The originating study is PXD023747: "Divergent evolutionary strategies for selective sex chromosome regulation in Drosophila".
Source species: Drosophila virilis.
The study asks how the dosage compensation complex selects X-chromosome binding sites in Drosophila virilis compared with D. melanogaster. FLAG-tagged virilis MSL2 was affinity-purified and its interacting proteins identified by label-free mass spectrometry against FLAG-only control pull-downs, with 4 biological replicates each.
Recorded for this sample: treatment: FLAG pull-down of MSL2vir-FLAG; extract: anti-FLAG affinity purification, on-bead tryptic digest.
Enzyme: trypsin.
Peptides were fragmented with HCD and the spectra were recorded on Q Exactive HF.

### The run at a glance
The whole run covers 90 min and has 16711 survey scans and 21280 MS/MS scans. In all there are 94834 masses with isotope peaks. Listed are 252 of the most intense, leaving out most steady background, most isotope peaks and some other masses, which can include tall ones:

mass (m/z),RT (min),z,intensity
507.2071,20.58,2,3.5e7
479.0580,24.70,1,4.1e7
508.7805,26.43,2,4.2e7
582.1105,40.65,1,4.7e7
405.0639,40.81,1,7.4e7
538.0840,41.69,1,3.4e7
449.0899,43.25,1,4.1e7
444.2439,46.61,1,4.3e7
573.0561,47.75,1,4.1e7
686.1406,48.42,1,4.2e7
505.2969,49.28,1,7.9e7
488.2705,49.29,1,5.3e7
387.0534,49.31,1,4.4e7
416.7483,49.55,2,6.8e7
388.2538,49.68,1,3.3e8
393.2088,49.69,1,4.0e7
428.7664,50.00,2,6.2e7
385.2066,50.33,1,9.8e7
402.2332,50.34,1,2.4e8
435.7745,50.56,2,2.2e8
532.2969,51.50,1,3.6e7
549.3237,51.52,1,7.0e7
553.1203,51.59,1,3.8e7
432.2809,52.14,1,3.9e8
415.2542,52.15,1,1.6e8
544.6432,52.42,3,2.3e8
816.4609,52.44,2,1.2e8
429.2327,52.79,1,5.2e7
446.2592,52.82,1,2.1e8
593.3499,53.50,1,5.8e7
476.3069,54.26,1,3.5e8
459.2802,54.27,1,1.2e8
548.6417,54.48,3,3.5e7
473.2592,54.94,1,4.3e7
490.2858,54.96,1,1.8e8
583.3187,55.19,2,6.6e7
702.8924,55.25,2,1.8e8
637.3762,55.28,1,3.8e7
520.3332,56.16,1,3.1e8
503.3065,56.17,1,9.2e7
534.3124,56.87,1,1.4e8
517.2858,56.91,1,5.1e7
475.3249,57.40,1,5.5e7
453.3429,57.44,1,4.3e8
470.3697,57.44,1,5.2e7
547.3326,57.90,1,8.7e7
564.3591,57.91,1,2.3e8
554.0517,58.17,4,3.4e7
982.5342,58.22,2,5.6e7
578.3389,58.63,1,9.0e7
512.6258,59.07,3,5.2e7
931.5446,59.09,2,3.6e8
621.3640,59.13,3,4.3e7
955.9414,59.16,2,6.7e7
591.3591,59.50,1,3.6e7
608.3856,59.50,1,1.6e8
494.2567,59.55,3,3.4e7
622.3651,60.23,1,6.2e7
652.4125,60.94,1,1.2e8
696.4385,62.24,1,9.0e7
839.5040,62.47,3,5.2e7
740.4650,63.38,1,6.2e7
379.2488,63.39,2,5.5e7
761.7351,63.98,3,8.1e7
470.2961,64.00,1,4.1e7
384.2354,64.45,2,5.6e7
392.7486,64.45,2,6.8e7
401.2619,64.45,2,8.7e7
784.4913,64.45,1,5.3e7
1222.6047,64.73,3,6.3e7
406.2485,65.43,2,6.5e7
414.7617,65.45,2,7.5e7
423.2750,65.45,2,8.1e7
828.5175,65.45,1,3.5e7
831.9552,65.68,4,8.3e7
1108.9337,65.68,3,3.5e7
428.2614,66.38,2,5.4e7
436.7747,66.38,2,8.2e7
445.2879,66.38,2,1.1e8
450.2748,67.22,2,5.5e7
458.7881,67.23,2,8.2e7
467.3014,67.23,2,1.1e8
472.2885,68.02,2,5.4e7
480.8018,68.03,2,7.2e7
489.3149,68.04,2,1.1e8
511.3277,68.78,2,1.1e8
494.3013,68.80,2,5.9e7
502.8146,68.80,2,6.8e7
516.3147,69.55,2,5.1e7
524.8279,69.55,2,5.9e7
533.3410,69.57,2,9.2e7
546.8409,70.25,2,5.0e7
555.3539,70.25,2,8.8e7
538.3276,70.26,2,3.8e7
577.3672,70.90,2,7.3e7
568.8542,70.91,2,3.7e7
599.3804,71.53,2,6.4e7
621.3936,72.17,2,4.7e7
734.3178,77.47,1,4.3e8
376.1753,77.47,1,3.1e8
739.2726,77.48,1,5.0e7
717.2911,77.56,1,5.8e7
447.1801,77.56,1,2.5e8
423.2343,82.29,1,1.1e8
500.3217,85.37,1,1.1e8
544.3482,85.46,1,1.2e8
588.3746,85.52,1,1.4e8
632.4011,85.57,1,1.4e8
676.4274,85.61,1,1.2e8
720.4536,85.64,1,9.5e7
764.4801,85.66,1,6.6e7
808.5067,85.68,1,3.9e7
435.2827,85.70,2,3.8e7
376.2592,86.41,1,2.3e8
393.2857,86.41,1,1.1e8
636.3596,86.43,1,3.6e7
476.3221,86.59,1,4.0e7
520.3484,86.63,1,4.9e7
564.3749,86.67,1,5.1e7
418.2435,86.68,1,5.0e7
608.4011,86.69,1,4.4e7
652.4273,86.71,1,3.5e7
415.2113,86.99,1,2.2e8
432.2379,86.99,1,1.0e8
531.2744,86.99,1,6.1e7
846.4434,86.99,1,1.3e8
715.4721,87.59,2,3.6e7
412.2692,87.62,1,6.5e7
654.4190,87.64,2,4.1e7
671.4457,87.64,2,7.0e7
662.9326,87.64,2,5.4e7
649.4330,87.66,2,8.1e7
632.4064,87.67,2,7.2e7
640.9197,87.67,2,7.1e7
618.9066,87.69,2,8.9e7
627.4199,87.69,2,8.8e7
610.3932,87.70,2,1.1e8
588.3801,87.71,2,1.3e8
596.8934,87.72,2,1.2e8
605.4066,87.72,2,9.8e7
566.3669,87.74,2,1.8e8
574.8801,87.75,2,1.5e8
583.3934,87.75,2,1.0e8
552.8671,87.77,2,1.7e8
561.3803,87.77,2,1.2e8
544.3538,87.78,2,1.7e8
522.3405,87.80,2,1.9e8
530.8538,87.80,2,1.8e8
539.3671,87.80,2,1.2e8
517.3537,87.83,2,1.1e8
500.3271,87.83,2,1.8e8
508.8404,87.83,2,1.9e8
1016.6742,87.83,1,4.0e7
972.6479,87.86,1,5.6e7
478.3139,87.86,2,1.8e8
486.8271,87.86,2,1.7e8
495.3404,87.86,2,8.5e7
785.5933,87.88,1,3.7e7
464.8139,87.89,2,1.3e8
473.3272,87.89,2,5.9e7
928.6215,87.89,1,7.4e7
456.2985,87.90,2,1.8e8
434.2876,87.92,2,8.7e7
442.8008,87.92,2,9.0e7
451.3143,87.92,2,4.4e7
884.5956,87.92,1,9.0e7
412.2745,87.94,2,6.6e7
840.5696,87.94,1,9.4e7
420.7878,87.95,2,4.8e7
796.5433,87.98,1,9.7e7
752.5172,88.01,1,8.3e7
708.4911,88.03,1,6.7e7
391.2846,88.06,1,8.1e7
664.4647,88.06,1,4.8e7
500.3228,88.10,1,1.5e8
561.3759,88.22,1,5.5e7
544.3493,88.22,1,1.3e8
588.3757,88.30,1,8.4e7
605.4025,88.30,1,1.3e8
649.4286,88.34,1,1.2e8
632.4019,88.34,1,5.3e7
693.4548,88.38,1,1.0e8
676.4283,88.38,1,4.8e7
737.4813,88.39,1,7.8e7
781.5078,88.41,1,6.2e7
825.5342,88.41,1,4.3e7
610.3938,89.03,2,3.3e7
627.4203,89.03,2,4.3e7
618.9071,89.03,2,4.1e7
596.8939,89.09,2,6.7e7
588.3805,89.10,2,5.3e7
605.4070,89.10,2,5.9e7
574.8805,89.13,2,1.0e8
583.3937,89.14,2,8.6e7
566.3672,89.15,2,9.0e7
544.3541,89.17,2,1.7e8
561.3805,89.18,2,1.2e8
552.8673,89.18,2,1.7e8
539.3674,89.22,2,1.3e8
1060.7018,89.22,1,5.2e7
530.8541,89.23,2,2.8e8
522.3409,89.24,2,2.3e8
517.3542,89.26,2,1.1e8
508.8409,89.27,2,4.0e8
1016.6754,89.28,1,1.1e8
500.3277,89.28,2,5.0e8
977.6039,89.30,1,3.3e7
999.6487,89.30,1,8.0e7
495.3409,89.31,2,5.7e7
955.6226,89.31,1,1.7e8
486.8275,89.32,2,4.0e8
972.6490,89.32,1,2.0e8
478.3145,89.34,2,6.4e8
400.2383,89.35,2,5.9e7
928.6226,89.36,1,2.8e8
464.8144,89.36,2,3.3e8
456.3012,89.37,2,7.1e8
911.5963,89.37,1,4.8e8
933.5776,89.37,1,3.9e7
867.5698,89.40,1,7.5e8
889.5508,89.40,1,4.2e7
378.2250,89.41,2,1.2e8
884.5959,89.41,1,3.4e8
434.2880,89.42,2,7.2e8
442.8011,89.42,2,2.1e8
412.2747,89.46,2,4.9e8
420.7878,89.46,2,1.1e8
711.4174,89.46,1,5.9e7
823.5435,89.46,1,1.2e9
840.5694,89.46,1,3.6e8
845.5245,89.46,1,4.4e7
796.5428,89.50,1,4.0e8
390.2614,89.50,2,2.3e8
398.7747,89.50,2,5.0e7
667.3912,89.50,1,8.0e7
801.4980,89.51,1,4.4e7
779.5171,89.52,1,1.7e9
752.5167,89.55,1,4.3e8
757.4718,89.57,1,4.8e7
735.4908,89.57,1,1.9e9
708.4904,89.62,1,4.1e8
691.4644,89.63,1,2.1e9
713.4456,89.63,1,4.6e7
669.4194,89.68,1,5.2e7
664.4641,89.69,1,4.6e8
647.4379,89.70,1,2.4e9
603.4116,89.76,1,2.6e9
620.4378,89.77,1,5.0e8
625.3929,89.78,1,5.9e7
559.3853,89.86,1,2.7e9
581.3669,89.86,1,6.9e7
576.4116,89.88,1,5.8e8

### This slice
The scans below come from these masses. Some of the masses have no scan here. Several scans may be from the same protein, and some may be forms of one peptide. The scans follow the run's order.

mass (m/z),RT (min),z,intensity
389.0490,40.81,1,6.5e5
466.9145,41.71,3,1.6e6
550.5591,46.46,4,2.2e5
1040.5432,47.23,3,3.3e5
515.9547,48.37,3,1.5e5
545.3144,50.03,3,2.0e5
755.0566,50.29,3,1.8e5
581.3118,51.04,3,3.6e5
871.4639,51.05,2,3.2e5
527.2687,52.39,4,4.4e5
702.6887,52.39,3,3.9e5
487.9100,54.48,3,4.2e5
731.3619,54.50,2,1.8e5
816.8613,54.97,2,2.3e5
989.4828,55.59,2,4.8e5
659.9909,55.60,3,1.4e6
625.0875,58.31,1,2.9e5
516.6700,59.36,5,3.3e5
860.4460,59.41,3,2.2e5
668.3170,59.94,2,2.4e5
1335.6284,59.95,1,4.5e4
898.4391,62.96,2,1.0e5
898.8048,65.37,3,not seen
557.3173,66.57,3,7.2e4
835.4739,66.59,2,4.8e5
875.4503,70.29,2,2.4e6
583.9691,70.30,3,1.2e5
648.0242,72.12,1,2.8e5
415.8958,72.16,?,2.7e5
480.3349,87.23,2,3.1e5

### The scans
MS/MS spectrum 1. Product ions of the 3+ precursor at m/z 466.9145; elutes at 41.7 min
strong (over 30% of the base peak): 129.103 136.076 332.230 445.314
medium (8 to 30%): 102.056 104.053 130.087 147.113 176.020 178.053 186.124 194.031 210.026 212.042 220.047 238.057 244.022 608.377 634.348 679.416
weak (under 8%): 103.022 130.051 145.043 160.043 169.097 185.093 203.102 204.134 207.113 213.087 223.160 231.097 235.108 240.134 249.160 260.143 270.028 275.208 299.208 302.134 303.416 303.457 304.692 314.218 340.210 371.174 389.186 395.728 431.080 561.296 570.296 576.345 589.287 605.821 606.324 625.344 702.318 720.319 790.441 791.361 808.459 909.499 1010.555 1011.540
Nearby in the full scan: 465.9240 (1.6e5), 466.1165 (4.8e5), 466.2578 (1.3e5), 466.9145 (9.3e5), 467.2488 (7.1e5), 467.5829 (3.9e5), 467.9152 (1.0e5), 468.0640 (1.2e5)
Peak labels:
147.113  y1
275.208  y2
332.230  y3
445.314  y4
223.160  y4 2+
608.377  y5
304.692  y5 2+
679.416  y6
340.210  y6 2+
808.459  y7
909.499  y8
1010.555  y9
570.296  y10 2+
634.348  y11 2+
260.143  b2
389.186  b3
720.319  b6
791.361  b7
129.103  y1-H2O
130.087  y1-NH3
314.218  y3-H2O
790.441  y7-H2O
395.728  y7-H2O 2+
561.296  y10-H2O 2+
625.344  y11-H2O 2+
371.174  b3-H2O
702.318  b6-H2O
185.093  internal TT-H2O
186.124  internal GK
203.102  internal TT
207.113  internal AY-CO
213.087  internal ET-H2O
231.097  internal ET
235.108  internal AY
299.208  internal LGK
302.134  internal TEA
102.056  immonium E
104.053  immonium M
136.076  immonium Y
Candidate: MKETTEAYLGKK (75%)

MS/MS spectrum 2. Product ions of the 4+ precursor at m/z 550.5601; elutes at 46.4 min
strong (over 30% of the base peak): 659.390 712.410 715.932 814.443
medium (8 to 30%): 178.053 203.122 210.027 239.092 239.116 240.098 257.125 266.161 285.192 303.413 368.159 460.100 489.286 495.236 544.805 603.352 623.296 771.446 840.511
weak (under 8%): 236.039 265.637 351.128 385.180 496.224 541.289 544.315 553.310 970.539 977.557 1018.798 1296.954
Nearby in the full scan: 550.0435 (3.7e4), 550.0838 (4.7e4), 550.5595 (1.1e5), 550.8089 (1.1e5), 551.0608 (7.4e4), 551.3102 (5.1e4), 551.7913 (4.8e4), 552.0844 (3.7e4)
Peak labels:
544.315  y4
712.410  y6
840.511  y7
977.557  y8
489.286  y8 2+
553.310  y9 2+
659.390  y11 2+
715.932  y12 2+
257.125  b2
385.180  b3
544.805  y9-NH3 2+
771.446  y13-NH3 2+
239.116  b2-H2O
240.098  b2-NH3
368.159  b3-NH3
495.236  b4-H2O
496.224  b4-NH3
623.296  b5-H2O
266.161  internal HK
Candidate: QQQQQQILVQHKPALQQR (99%)
From: HDAg domain-containing protein (Dvir\GJ14299, B4MBH4)

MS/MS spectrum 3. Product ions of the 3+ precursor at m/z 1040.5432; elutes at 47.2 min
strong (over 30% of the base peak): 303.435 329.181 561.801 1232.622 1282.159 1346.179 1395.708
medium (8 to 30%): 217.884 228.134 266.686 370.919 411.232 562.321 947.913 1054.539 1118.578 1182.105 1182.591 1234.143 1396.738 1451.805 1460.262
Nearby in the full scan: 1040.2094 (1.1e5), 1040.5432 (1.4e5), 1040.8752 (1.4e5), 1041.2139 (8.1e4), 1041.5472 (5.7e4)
Peak labels:
561.801  y10 2+
1182.105  y21 2+
1232.622  y22 2+
1282.159  y23 2+
1346.179  y24 2+
1395.708  y25 2+
329.181  b3
411.232  b4-NH3
228.134  internal VQ
Candidate: TVQVQVTQQQAQQQQTTAPAAQQAPQRR picked at isotope +1 (60%)
From: HDAg domain-containing protein (Dvir\GJ14299, B4MBH4), if the peptide is right

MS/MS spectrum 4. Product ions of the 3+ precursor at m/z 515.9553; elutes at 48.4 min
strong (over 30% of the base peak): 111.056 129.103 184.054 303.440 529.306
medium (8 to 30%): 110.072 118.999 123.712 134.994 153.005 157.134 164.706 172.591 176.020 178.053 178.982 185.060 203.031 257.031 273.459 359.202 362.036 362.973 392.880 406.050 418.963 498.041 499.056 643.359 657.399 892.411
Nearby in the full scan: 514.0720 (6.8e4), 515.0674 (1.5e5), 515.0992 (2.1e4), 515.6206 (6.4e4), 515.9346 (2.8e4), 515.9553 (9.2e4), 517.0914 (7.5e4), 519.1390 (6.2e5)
Peak labels:
359.202  y3
529.306  y5
657.399  y6
643.359  y12 2+
Candidate: KMTDTTPLKGIPSR picked at isotope +1 (90%)
From: HDAg domain-containing protein (Dvir\GJ14299, B4MBH4)

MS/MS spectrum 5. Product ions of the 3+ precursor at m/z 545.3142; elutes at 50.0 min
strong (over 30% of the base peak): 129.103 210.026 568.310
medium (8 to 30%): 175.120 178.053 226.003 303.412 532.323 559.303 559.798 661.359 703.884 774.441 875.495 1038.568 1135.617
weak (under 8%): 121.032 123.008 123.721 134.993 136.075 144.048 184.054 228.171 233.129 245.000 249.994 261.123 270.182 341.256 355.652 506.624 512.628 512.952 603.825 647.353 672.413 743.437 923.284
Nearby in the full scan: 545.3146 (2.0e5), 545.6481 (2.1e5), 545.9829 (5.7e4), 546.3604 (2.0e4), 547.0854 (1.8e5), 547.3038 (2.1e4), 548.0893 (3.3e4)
Peak labels:
175.120  y1
532.323  y4
661.359  y5
774.441  y6
875.495  y7
1038.568  y8
1135.617  y9
568.310  y9 2+
603.825  y10 2+
647.353  y11 2+
703.884  y12 2+
228.171  b2
341.256  b3
559.303  y9-H2O 2+
559.798  y9-NH3 2+
233.129  internal PY-CO
261.123  internal PY
136.075  immonium Y
Candidate: VKLSAPYTLEQTKR (99%)
From: Uncharacterized protein, isoform A (Dvir\GJ20132, B4LKM7)

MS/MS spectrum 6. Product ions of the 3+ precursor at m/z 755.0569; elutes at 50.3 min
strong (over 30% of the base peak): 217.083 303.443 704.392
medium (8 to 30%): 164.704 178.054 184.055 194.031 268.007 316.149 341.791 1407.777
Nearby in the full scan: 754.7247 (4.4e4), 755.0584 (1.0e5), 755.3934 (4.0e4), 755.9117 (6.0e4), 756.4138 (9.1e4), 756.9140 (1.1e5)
Peak labels:
1407.777  y12
704.392  y12 2+
217.083  b2
316.149  b3
Candidate: SEVFTYQPEADNTLHVKKR picked at isotope +1 (60%)
From: Nucleolar protein 58 (Dvir\GJ17567, B4LRP1), if the peptide is right

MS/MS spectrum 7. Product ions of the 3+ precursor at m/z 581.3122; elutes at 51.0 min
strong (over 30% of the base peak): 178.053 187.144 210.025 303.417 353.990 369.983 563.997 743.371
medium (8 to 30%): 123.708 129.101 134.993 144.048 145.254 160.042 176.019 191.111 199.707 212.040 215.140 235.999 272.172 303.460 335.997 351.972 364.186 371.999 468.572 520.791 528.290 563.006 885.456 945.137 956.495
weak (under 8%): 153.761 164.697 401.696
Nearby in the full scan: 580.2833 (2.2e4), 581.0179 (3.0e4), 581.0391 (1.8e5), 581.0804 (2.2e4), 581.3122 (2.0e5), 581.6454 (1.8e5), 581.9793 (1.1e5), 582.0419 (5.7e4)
Peak labels:
272.172  y2
528.290  y4
885.456  y8
956.495  y9
215.140  b2
187.144  a2
Candidate: TIITQSAAAAASQQQPR (90%)
From: HDAg domain-containing protein (Dvir\GJ14299, B4MBH4)

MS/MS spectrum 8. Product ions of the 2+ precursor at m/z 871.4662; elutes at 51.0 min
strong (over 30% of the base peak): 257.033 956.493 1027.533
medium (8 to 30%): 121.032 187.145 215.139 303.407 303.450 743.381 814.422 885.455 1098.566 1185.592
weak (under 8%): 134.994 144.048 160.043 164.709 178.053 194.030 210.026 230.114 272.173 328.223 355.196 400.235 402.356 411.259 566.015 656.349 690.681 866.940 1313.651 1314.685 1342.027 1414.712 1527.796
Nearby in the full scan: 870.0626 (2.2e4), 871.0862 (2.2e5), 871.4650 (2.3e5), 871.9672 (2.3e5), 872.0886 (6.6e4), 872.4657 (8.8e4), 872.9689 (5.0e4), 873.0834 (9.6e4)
The same neutral mass as scan 7, in a different charge state and at about the same time. Shared peaks include that scan's b2, y2, y8 and y9.
Peak labels:
272.173  y2
400.235  y3
656.349  y5
743.381  y6
814.422  y7
885.455  y8
956.493  y9
1027.533  y10
1098.566  y11
1185.592  y12
1313.651  y13
1414.712  y14
1527.796  y15
215.139  b2
328.223  b3
411.259  b4-H2O
187.145  a2
230.114  internal TQ
Candidate: TIITQSAAAAASQQQPR (99%)
From: HDAg domain-containing protein (Dvir\GJ14299, B4MBH4)

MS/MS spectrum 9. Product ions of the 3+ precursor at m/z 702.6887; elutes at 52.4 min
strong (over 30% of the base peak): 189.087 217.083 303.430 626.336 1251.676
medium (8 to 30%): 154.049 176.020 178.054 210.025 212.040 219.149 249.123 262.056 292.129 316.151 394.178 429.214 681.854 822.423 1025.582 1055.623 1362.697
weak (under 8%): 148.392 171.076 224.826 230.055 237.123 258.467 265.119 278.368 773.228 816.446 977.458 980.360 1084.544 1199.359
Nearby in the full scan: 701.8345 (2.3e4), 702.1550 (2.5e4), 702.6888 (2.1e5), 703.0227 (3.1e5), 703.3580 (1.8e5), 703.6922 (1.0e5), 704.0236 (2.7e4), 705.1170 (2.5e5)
Peak labels:
1025.582  y9
1251.676  y11
626.336  y11 2+
822.423  y14 2+
217.083  b2
316.151  b3
1362.697  y12-NH3
681.854  y12-NH3 2+
189.087  a2
237.123  internal TY-CO
249.123  internal FT
265.119  internal TY
292.129  internal YQ
Candidate: SEVFTYQPEADNTLHVKK (90%)
From: Nucleolar protein 58 (Dvir\GJ17567, B4LRP1)

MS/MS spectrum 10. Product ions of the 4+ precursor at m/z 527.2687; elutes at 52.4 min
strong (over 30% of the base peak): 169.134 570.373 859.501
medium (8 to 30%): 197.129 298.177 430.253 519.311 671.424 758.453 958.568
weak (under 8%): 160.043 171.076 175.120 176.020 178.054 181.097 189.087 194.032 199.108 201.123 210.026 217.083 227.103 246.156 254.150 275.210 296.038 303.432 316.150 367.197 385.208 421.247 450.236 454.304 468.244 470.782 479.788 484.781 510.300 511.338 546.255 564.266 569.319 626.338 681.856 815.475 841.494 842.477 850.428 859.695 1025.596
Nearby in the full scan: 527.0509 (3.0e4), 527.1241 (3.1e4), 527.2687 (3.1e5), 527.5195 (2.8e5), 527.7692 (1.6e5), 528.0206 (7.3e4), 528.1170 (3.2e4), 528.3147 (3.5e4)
The same neutral mass as scan 9, at another charge and at about the same time. The peaks in common include that scan's b2, b3 and y11 2+.
Peak labels:
275.210  y2
511.338  y4
626.338  y11 2+
217.083  b2
316.150  b3
564.266  b5
681.856  y12-NH3 2+
546.255  b5-H2O
189.087  a2
Candidate: SEVFTYQPEADNTLHVKK (90%)
From: Nucleolar protein 58 (Dvir\GJ17567, B4LRP1)

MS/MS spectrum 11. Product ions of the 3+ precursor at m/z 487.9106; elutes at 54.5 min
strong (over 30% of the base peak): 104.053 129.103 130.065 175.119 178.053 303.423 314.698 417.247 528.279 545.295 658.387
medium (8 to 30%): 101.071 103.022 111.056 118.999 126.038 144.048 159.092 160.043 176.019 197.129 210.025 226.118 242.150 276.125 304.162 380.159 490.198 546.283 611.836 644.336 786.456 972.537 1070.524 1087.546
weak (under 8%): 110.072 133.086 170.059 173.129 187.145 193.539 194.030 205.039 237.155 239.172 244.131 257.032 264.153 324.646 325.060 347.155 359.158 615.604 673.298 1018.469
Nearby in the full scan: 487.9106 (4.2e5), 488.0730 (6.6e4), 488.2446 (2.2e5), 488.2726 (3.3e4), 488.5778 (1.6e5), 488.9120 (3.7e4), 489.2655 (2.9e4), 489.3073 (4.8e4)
Peak labels:
175.119  y1
304.162  y2
417.247  y3
545.295  y4
658.387  y5
786.456  y6
972.537  y7
1087.546  y8
490.198  b4
528.279  y4-NH3
264.153  y4-H2O 2+
1070.524  y8-NH3
242.150  internal QL
244.131  internal DK
359.158  internal DKD
101.071  immonium Q
104.053  immonium M
159.092  immonium W
Candidate: MDKDWQLQIER (99%)
From: GTP-binding nuclear protein (Dvir\GJ16931, B4M768)

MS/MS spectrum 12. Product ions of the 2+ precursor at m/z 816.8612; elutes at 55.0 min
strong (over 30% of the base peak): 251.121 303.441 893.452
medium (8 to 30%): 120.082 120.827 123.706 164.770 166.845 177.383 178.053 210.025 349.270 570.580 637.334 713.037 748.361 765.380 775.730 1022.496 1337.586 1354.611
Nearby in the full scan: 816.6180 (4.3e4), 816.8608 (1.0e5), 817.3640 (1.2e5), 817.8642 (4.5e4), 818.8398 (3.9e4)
Peak labels:
637.334  y5
893.452  y7
1022.496  y8
1354.611  y11
748.361  y6-NH3
1337.586  y11-NH3
251.121  a2
120.082  immonium F
Candidate: MFSNMEQQYEVAR (90%)
From: Uncharacterized protein, isoform A (Dvir\GJ18966, B4M3F7)

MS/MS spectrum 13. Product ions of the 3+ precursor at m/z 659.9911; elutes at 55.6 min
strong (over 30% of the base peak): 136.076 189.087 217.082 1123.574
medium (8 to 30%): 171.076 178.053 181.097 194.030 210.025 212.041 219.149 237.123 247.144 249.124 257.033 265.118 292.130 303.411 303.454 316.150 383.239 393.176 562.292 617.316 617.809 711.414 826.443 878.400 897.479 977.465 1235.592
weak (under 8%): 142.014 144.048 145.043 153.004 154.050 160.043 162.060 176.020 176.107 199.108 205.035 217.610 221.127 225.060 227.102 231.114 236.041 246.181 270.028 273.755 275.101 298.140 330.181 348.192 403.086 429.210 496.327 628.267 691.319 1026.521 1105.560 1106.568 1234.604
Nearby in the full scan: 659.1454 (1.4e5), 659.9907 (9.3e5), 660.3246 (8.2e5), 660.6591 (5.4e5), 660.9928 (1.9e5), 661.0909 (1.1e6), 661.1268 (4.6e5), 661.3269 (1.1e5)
Relative to scan 9, the neutral mass is about 128.09 Da lighter. The peaks in common include that scan's b2 and b3. Shifted by that mass, divided by the ion's charge: that scan's y9 to 897.479 (y8 here), y11 to 1123.574 (y10 here), y11 2+ to 562.292 (y10 2+ here).
Peak labels:
246.181  y2
383.239  y3
496.327  y4
711.414  y6
826.443  y7
897.479  y8
1026.521  y9
1123.574  y10
562.292  y10 2+
217.082  b2
316.150  b3
1105.560  y10-H2O
1234.604  y11-NH3
617.316  y11-H2O 2+
617.809  y11-NH3 2+
298.140  b3-H2O
189.087  a2
199.108  internal PE-CO
219.149  internal VF-CO
221.127  internal FT-CO
227.102  internal PE
231.114  internal FT-H2O
237.123  internal TY-CO
247.144  internal VF
249.124  internal FT
265.118  internal TY
292.130  internal YQ
330.181  internal VFT-H2O
348.192  internal VFT
393.176  internal TYQ
136.076  immonium Y
Candidate: SEVFTYQPEADNTLHVK (99%)
From: Nucleolar protein 58 (Dvir\GJ17567, B4LRP1)

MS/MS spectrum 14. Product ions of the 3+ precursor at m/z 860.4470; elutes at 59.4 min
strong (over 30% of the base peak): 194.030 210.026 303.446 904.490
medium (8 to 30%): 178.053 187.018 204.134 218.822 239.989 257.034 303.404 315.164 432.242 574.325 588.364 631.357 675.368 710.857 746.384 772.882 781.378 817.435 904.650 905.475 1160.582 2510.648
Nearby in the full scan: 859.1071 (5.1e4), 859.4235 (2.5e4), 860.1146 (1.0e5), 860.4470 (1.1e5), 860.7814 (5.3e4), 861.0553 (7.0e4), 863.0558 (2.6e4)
Peak labels:
204.134  y2
432.242  y4
574.325  y6
675.368  y7
817.435  y9
904.490  y10
781.378  b13 2+
315.164  y3-H2O
772.882  b13-NH3 2+
Candidate: LKHFEKFNDTTEALSAATAAVEGK picked at isotope +1 (90%)
From: Nucleolar protein 58 (Dvir\GJ17567, B4LRP1)

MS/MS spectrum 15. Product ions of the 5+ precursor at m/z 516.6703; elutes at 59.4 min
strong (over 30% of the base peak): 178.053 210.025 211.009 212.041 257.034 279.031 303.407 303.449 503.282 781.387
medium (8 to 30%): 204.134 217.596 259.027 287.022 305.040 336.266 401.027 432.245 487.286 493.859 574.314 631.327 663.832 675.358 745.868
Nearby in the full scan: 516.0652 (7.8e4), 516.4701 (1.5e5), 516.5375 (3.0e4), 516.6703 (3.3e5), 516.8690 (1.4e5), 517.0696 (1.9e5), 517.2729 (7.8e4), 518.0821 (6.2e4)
Peak labels:
204.134  y2
432.245  y4
503.282  y5
574.314  y6
675.358  y7
745.868  b12 2+
781.387  b13 2+
Candidate: LKHFEKFNDTTEALSAATAAVEGK picked at isotope +1 (90%)
From: Nucleolar protein 58 (Dvir\GJ17567, B4LRP1)

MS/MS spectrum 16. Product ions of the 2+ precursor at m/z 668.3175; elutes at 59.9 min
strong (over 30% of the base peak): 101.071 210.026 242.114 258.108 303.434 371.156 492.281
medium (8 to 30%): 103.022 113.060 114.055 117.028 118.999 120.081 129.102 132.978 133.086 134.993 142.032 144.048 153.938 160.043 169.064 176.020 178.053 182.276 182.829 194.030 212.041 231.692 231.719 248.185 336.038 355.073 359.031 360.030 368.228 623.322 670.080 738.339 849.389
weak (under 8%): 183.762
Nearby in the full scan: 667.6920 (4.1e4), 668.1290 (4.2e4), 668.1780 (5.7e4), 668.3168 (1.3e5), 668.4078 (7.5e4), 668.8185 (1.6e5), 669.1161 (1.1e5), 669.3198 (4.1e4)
Peak labels:
492.281  y4
623.322  y5
114.055  b1
242.114  b2
371.156  b3
129.102  y1-H2O
849.389  y7-NH3
101.071  immonium Q
120.081  immonium F
Candidate: [Acetyl]-AQEVQDMPTFK (99%)
From: GTP-binding nuclear protein (Dvir\GJ16931, B4M768)

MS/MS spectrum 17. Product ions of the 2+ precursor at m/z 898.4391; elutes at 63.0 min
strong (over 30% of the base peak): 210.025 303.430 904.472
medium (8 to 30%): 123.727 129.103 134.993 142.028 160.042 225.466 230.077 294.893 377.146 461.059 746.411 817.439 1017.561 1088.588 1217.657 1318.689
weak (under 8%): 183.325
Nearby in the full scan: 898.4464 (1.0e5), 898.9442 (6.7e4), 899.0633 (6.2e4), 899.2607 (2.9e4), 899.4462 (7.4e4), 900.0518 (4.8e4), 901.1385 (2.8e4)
Peak labels:
746.411  y8
817.439  y9
904.472  y10
1017.561  y11
1088.588  y12
1217.657  y13
1318.689  y14
377.146  b3
129.103  y1-H2O
Candidate: FNDTTEALSAATAAVEGK (90%)
From: Nucleolar protein 58 (Dvir\GJ17567, B4LRP1)

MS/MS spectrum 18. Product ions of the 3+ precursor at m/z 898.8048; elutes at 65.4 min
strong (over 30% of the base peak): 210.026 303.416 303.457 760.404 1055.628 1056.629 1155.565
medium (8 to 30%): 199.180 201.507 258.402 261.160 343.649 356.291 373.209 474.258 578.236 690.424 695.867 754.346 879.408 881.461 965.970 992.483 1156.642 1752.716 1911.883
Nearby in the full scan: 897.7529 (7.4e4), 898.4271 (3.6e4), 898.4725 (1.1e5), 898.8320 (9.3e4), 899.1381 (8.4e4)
Peak labels:
373.209  y3
474.258  y4
879.408  y7
992.483  y8
1155.565  y9
199.180  a2
Candidate: LLDEKKLEQVDNLYLEFETPEK picked at isotope +1 (60%)
From: Nucleolar protein 58 (Dvir\GJ17567, B4LRP1), if the peptide is right

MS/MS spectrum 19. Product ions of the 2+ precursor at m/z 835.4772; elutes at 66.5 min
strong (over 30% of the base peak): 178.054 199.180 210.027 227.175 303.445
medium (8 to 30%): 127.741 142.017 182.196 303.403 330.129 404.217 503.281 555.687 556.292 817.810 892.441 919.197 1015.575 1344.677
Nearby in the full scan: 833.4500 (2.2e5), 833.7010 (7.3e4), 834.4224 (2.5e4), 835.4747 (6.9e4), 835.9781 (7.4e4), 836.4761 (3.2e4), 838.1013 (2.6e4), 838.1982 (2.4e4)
Peak labels:
404.217  y4
503.281  y5
1015.575  y10
1344.677  y13
227.175  b2
556.292  b5
199.180  a2
330.129  internal VDD
Candidate: LLVDDVQASLLVADAK (90%)
From: Nucleolar protein 58 (Dvir\GJ17567, B4LRP1)

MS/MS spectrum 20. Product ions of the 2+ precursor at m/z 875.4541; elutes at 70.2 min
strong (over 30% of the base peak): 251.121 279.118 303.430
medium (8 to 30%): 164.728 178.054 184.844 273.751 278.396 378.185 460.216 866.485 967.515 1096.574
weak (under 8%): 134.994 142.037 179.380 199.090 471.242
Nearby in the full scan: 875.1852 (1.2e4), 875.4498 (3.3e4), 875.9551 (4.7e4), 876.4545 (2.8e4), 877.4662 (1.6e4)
Peak labels:
866.485  y8
967.515  y9
1096.574  y10
279.118  b2
378.185  b3
251.121  a2
Candidate: MFVLYETPAGYAIFK (90%)
From: Nucleolar protein 58 (Dvir\GJ17567, B4LRP1)

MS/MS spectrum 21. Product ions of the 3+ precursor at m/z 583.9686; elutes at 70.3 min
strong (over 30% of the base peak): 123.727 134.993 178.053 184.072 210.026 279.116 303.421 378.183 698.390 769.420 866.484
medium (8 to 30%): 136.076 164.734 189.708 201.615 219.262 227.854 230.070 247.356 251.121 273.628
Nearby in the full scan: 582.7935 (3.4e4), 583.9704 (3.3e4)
Same neutral mass as scan 20, at another charge and at about the same time. Recurring here: that scan's b2, b3 and y8.
Peak labels:
698.390  y6
769.420  y7
866.484  y8
279.116  b2
378.183  b3
251.121  a2
136.076  immonium Y
Candidate: MFVLYETPAGYAIFK (90%)
From: Nucleolar protein 58 (Dvir\GJ17567, B4LRP1)

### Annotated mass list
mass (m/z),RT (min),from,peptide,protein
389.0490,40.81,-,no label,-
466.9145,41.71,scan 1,MKETTEAYLGKK (uncertain),-
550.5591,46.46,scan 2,QQQQQQILVQHKPALQQR,HDAg domain-containing protein (B4MBH4)
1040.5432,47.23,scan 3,TVQVQVTQQQAQQQQTTAPAAQQAPQRR picked at isotope +1 (uncertain),"HDAg domain-containing protein (B4MBH4), if the peptide is right"
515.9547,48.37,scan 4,KMTDTTPLKGIPSR picked at isotope +1,HDAg domain-containing protein (B4MBH4)
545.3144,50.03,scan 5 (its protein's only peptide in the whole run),VKLSAPYTLEQTKR,"Uncharacterized protein, isoform A (B4LKM7) (rests on one peptide)"
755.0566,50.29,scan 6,SEVFTYQPEADNTLHVKKR picked at isotope +1 (uncertain),"Nucleolar protein 58 (B4LRP1), if the peptide is right"
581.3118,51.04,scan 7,TIITQSAAAAASQQQPR,HDAg domain-containing protein (B4MBH4)
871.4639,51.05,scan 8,TIITQSAAAAASQQQPR,HDAg domain-containing protein (B4MBH4)
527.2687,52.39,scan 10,SEVFTYQPEADNTLHVKK,Nucleolar protein 58 (B4LRP1)
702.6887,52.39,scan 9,SEVFTYQPEADNTLHVKK,Nucleolar protein 58 (B4LRP1)
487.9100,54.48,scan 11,MDKDWQLQIER,GTP-binding nuclear protein (B4M768)
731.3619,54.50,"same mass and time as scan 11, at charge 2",MDKDWQLQIER,GTP-binding nuclear protein (B4M768)
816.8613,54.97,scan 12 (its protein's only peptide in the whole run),MFSNMEQQYEVAR,"Uncharacterized protein, isoform A (B4M3F7) (rests on one peptide)"
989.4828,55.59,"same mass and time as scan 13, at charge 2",SEVFTYQPEADNTLHVK,Nucleolar protein 58 (B4LRP1)
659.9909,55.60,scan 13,SEVFTYQPEADNTLHVK,Nucleolar protein 58 (B4LRP1)
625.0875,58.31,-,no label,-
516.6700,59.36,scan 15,LKHFEKFNDTTEALSAATAAVEGK picked at isotope +1,Nucleolar protein 58 (B4LRP1)
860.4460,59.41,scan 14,LKHFEKFNDTTEALSAATAAVEGK picked at isotope +1,Nucleolar protein 58 (B4LRP1)
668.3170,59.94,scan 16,[Acetyl]-AQEVQDMPTFK,GTP-binding nuclear protein (B4M768)
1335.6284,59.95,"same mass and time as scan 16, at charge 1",[Acetyl]-AQEVQDMPTFK,GTP-binding nuclear protein (B4M768)
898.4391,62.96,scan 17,FNDTTEALSAATAAVEGK,Nucleolar protein 58 (B4LRP1)
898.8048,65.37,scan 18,LLDEKKLEQVDNLYLEFETPEK picked at isotope +1 (uncertain),"Nucleolar protein 58 (B4LRP1), if the peptide is right"
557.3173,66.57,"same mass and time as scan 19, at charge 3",LLVDDVQASLLVADAK,Nucleolar protein 58 (B4LRP1)
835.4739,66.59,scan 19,LLVDDVQASLLVADAK,Nucleolar protein 58 (B4LRP1)
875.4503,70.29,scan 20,MFVLYETPAGYAIFK,Nucleolar protein 58 (B4LRP1)
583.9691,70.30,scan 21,MFVLYETPAGYAIFK,Nucleolar protein 58 (B4LRP1)
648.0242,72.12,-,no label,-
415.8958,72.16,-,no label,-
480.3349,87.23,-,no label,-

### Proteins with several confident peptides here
- Scans 2, 4, 7 and 8: 3 peptides of HDAg domain-containing protein (Dvir\GJ14299, B4MBH4). These scans cover residues 210-223 and 1122-1156 of its 1323 residues. Scan 3 may belong here too.
- Scans 9, 10, 13, 14, 15, 17, 19, 20 and 21: 6 peptides of Nucleolar protein 58 (Dvir\GJ17567, B4LRP1). These scans cover residues 1-15, 44-67, 79-94 and 424-441 of its 518 residues. Scans 6 and 18 may belong here too.
- Scans 11 and 16: 2 peptides of GTP-binding nuclear protein (Dvir\GJ16931, B4M768). These scans cover residues 2-12 and 189-199 of its 216 residues.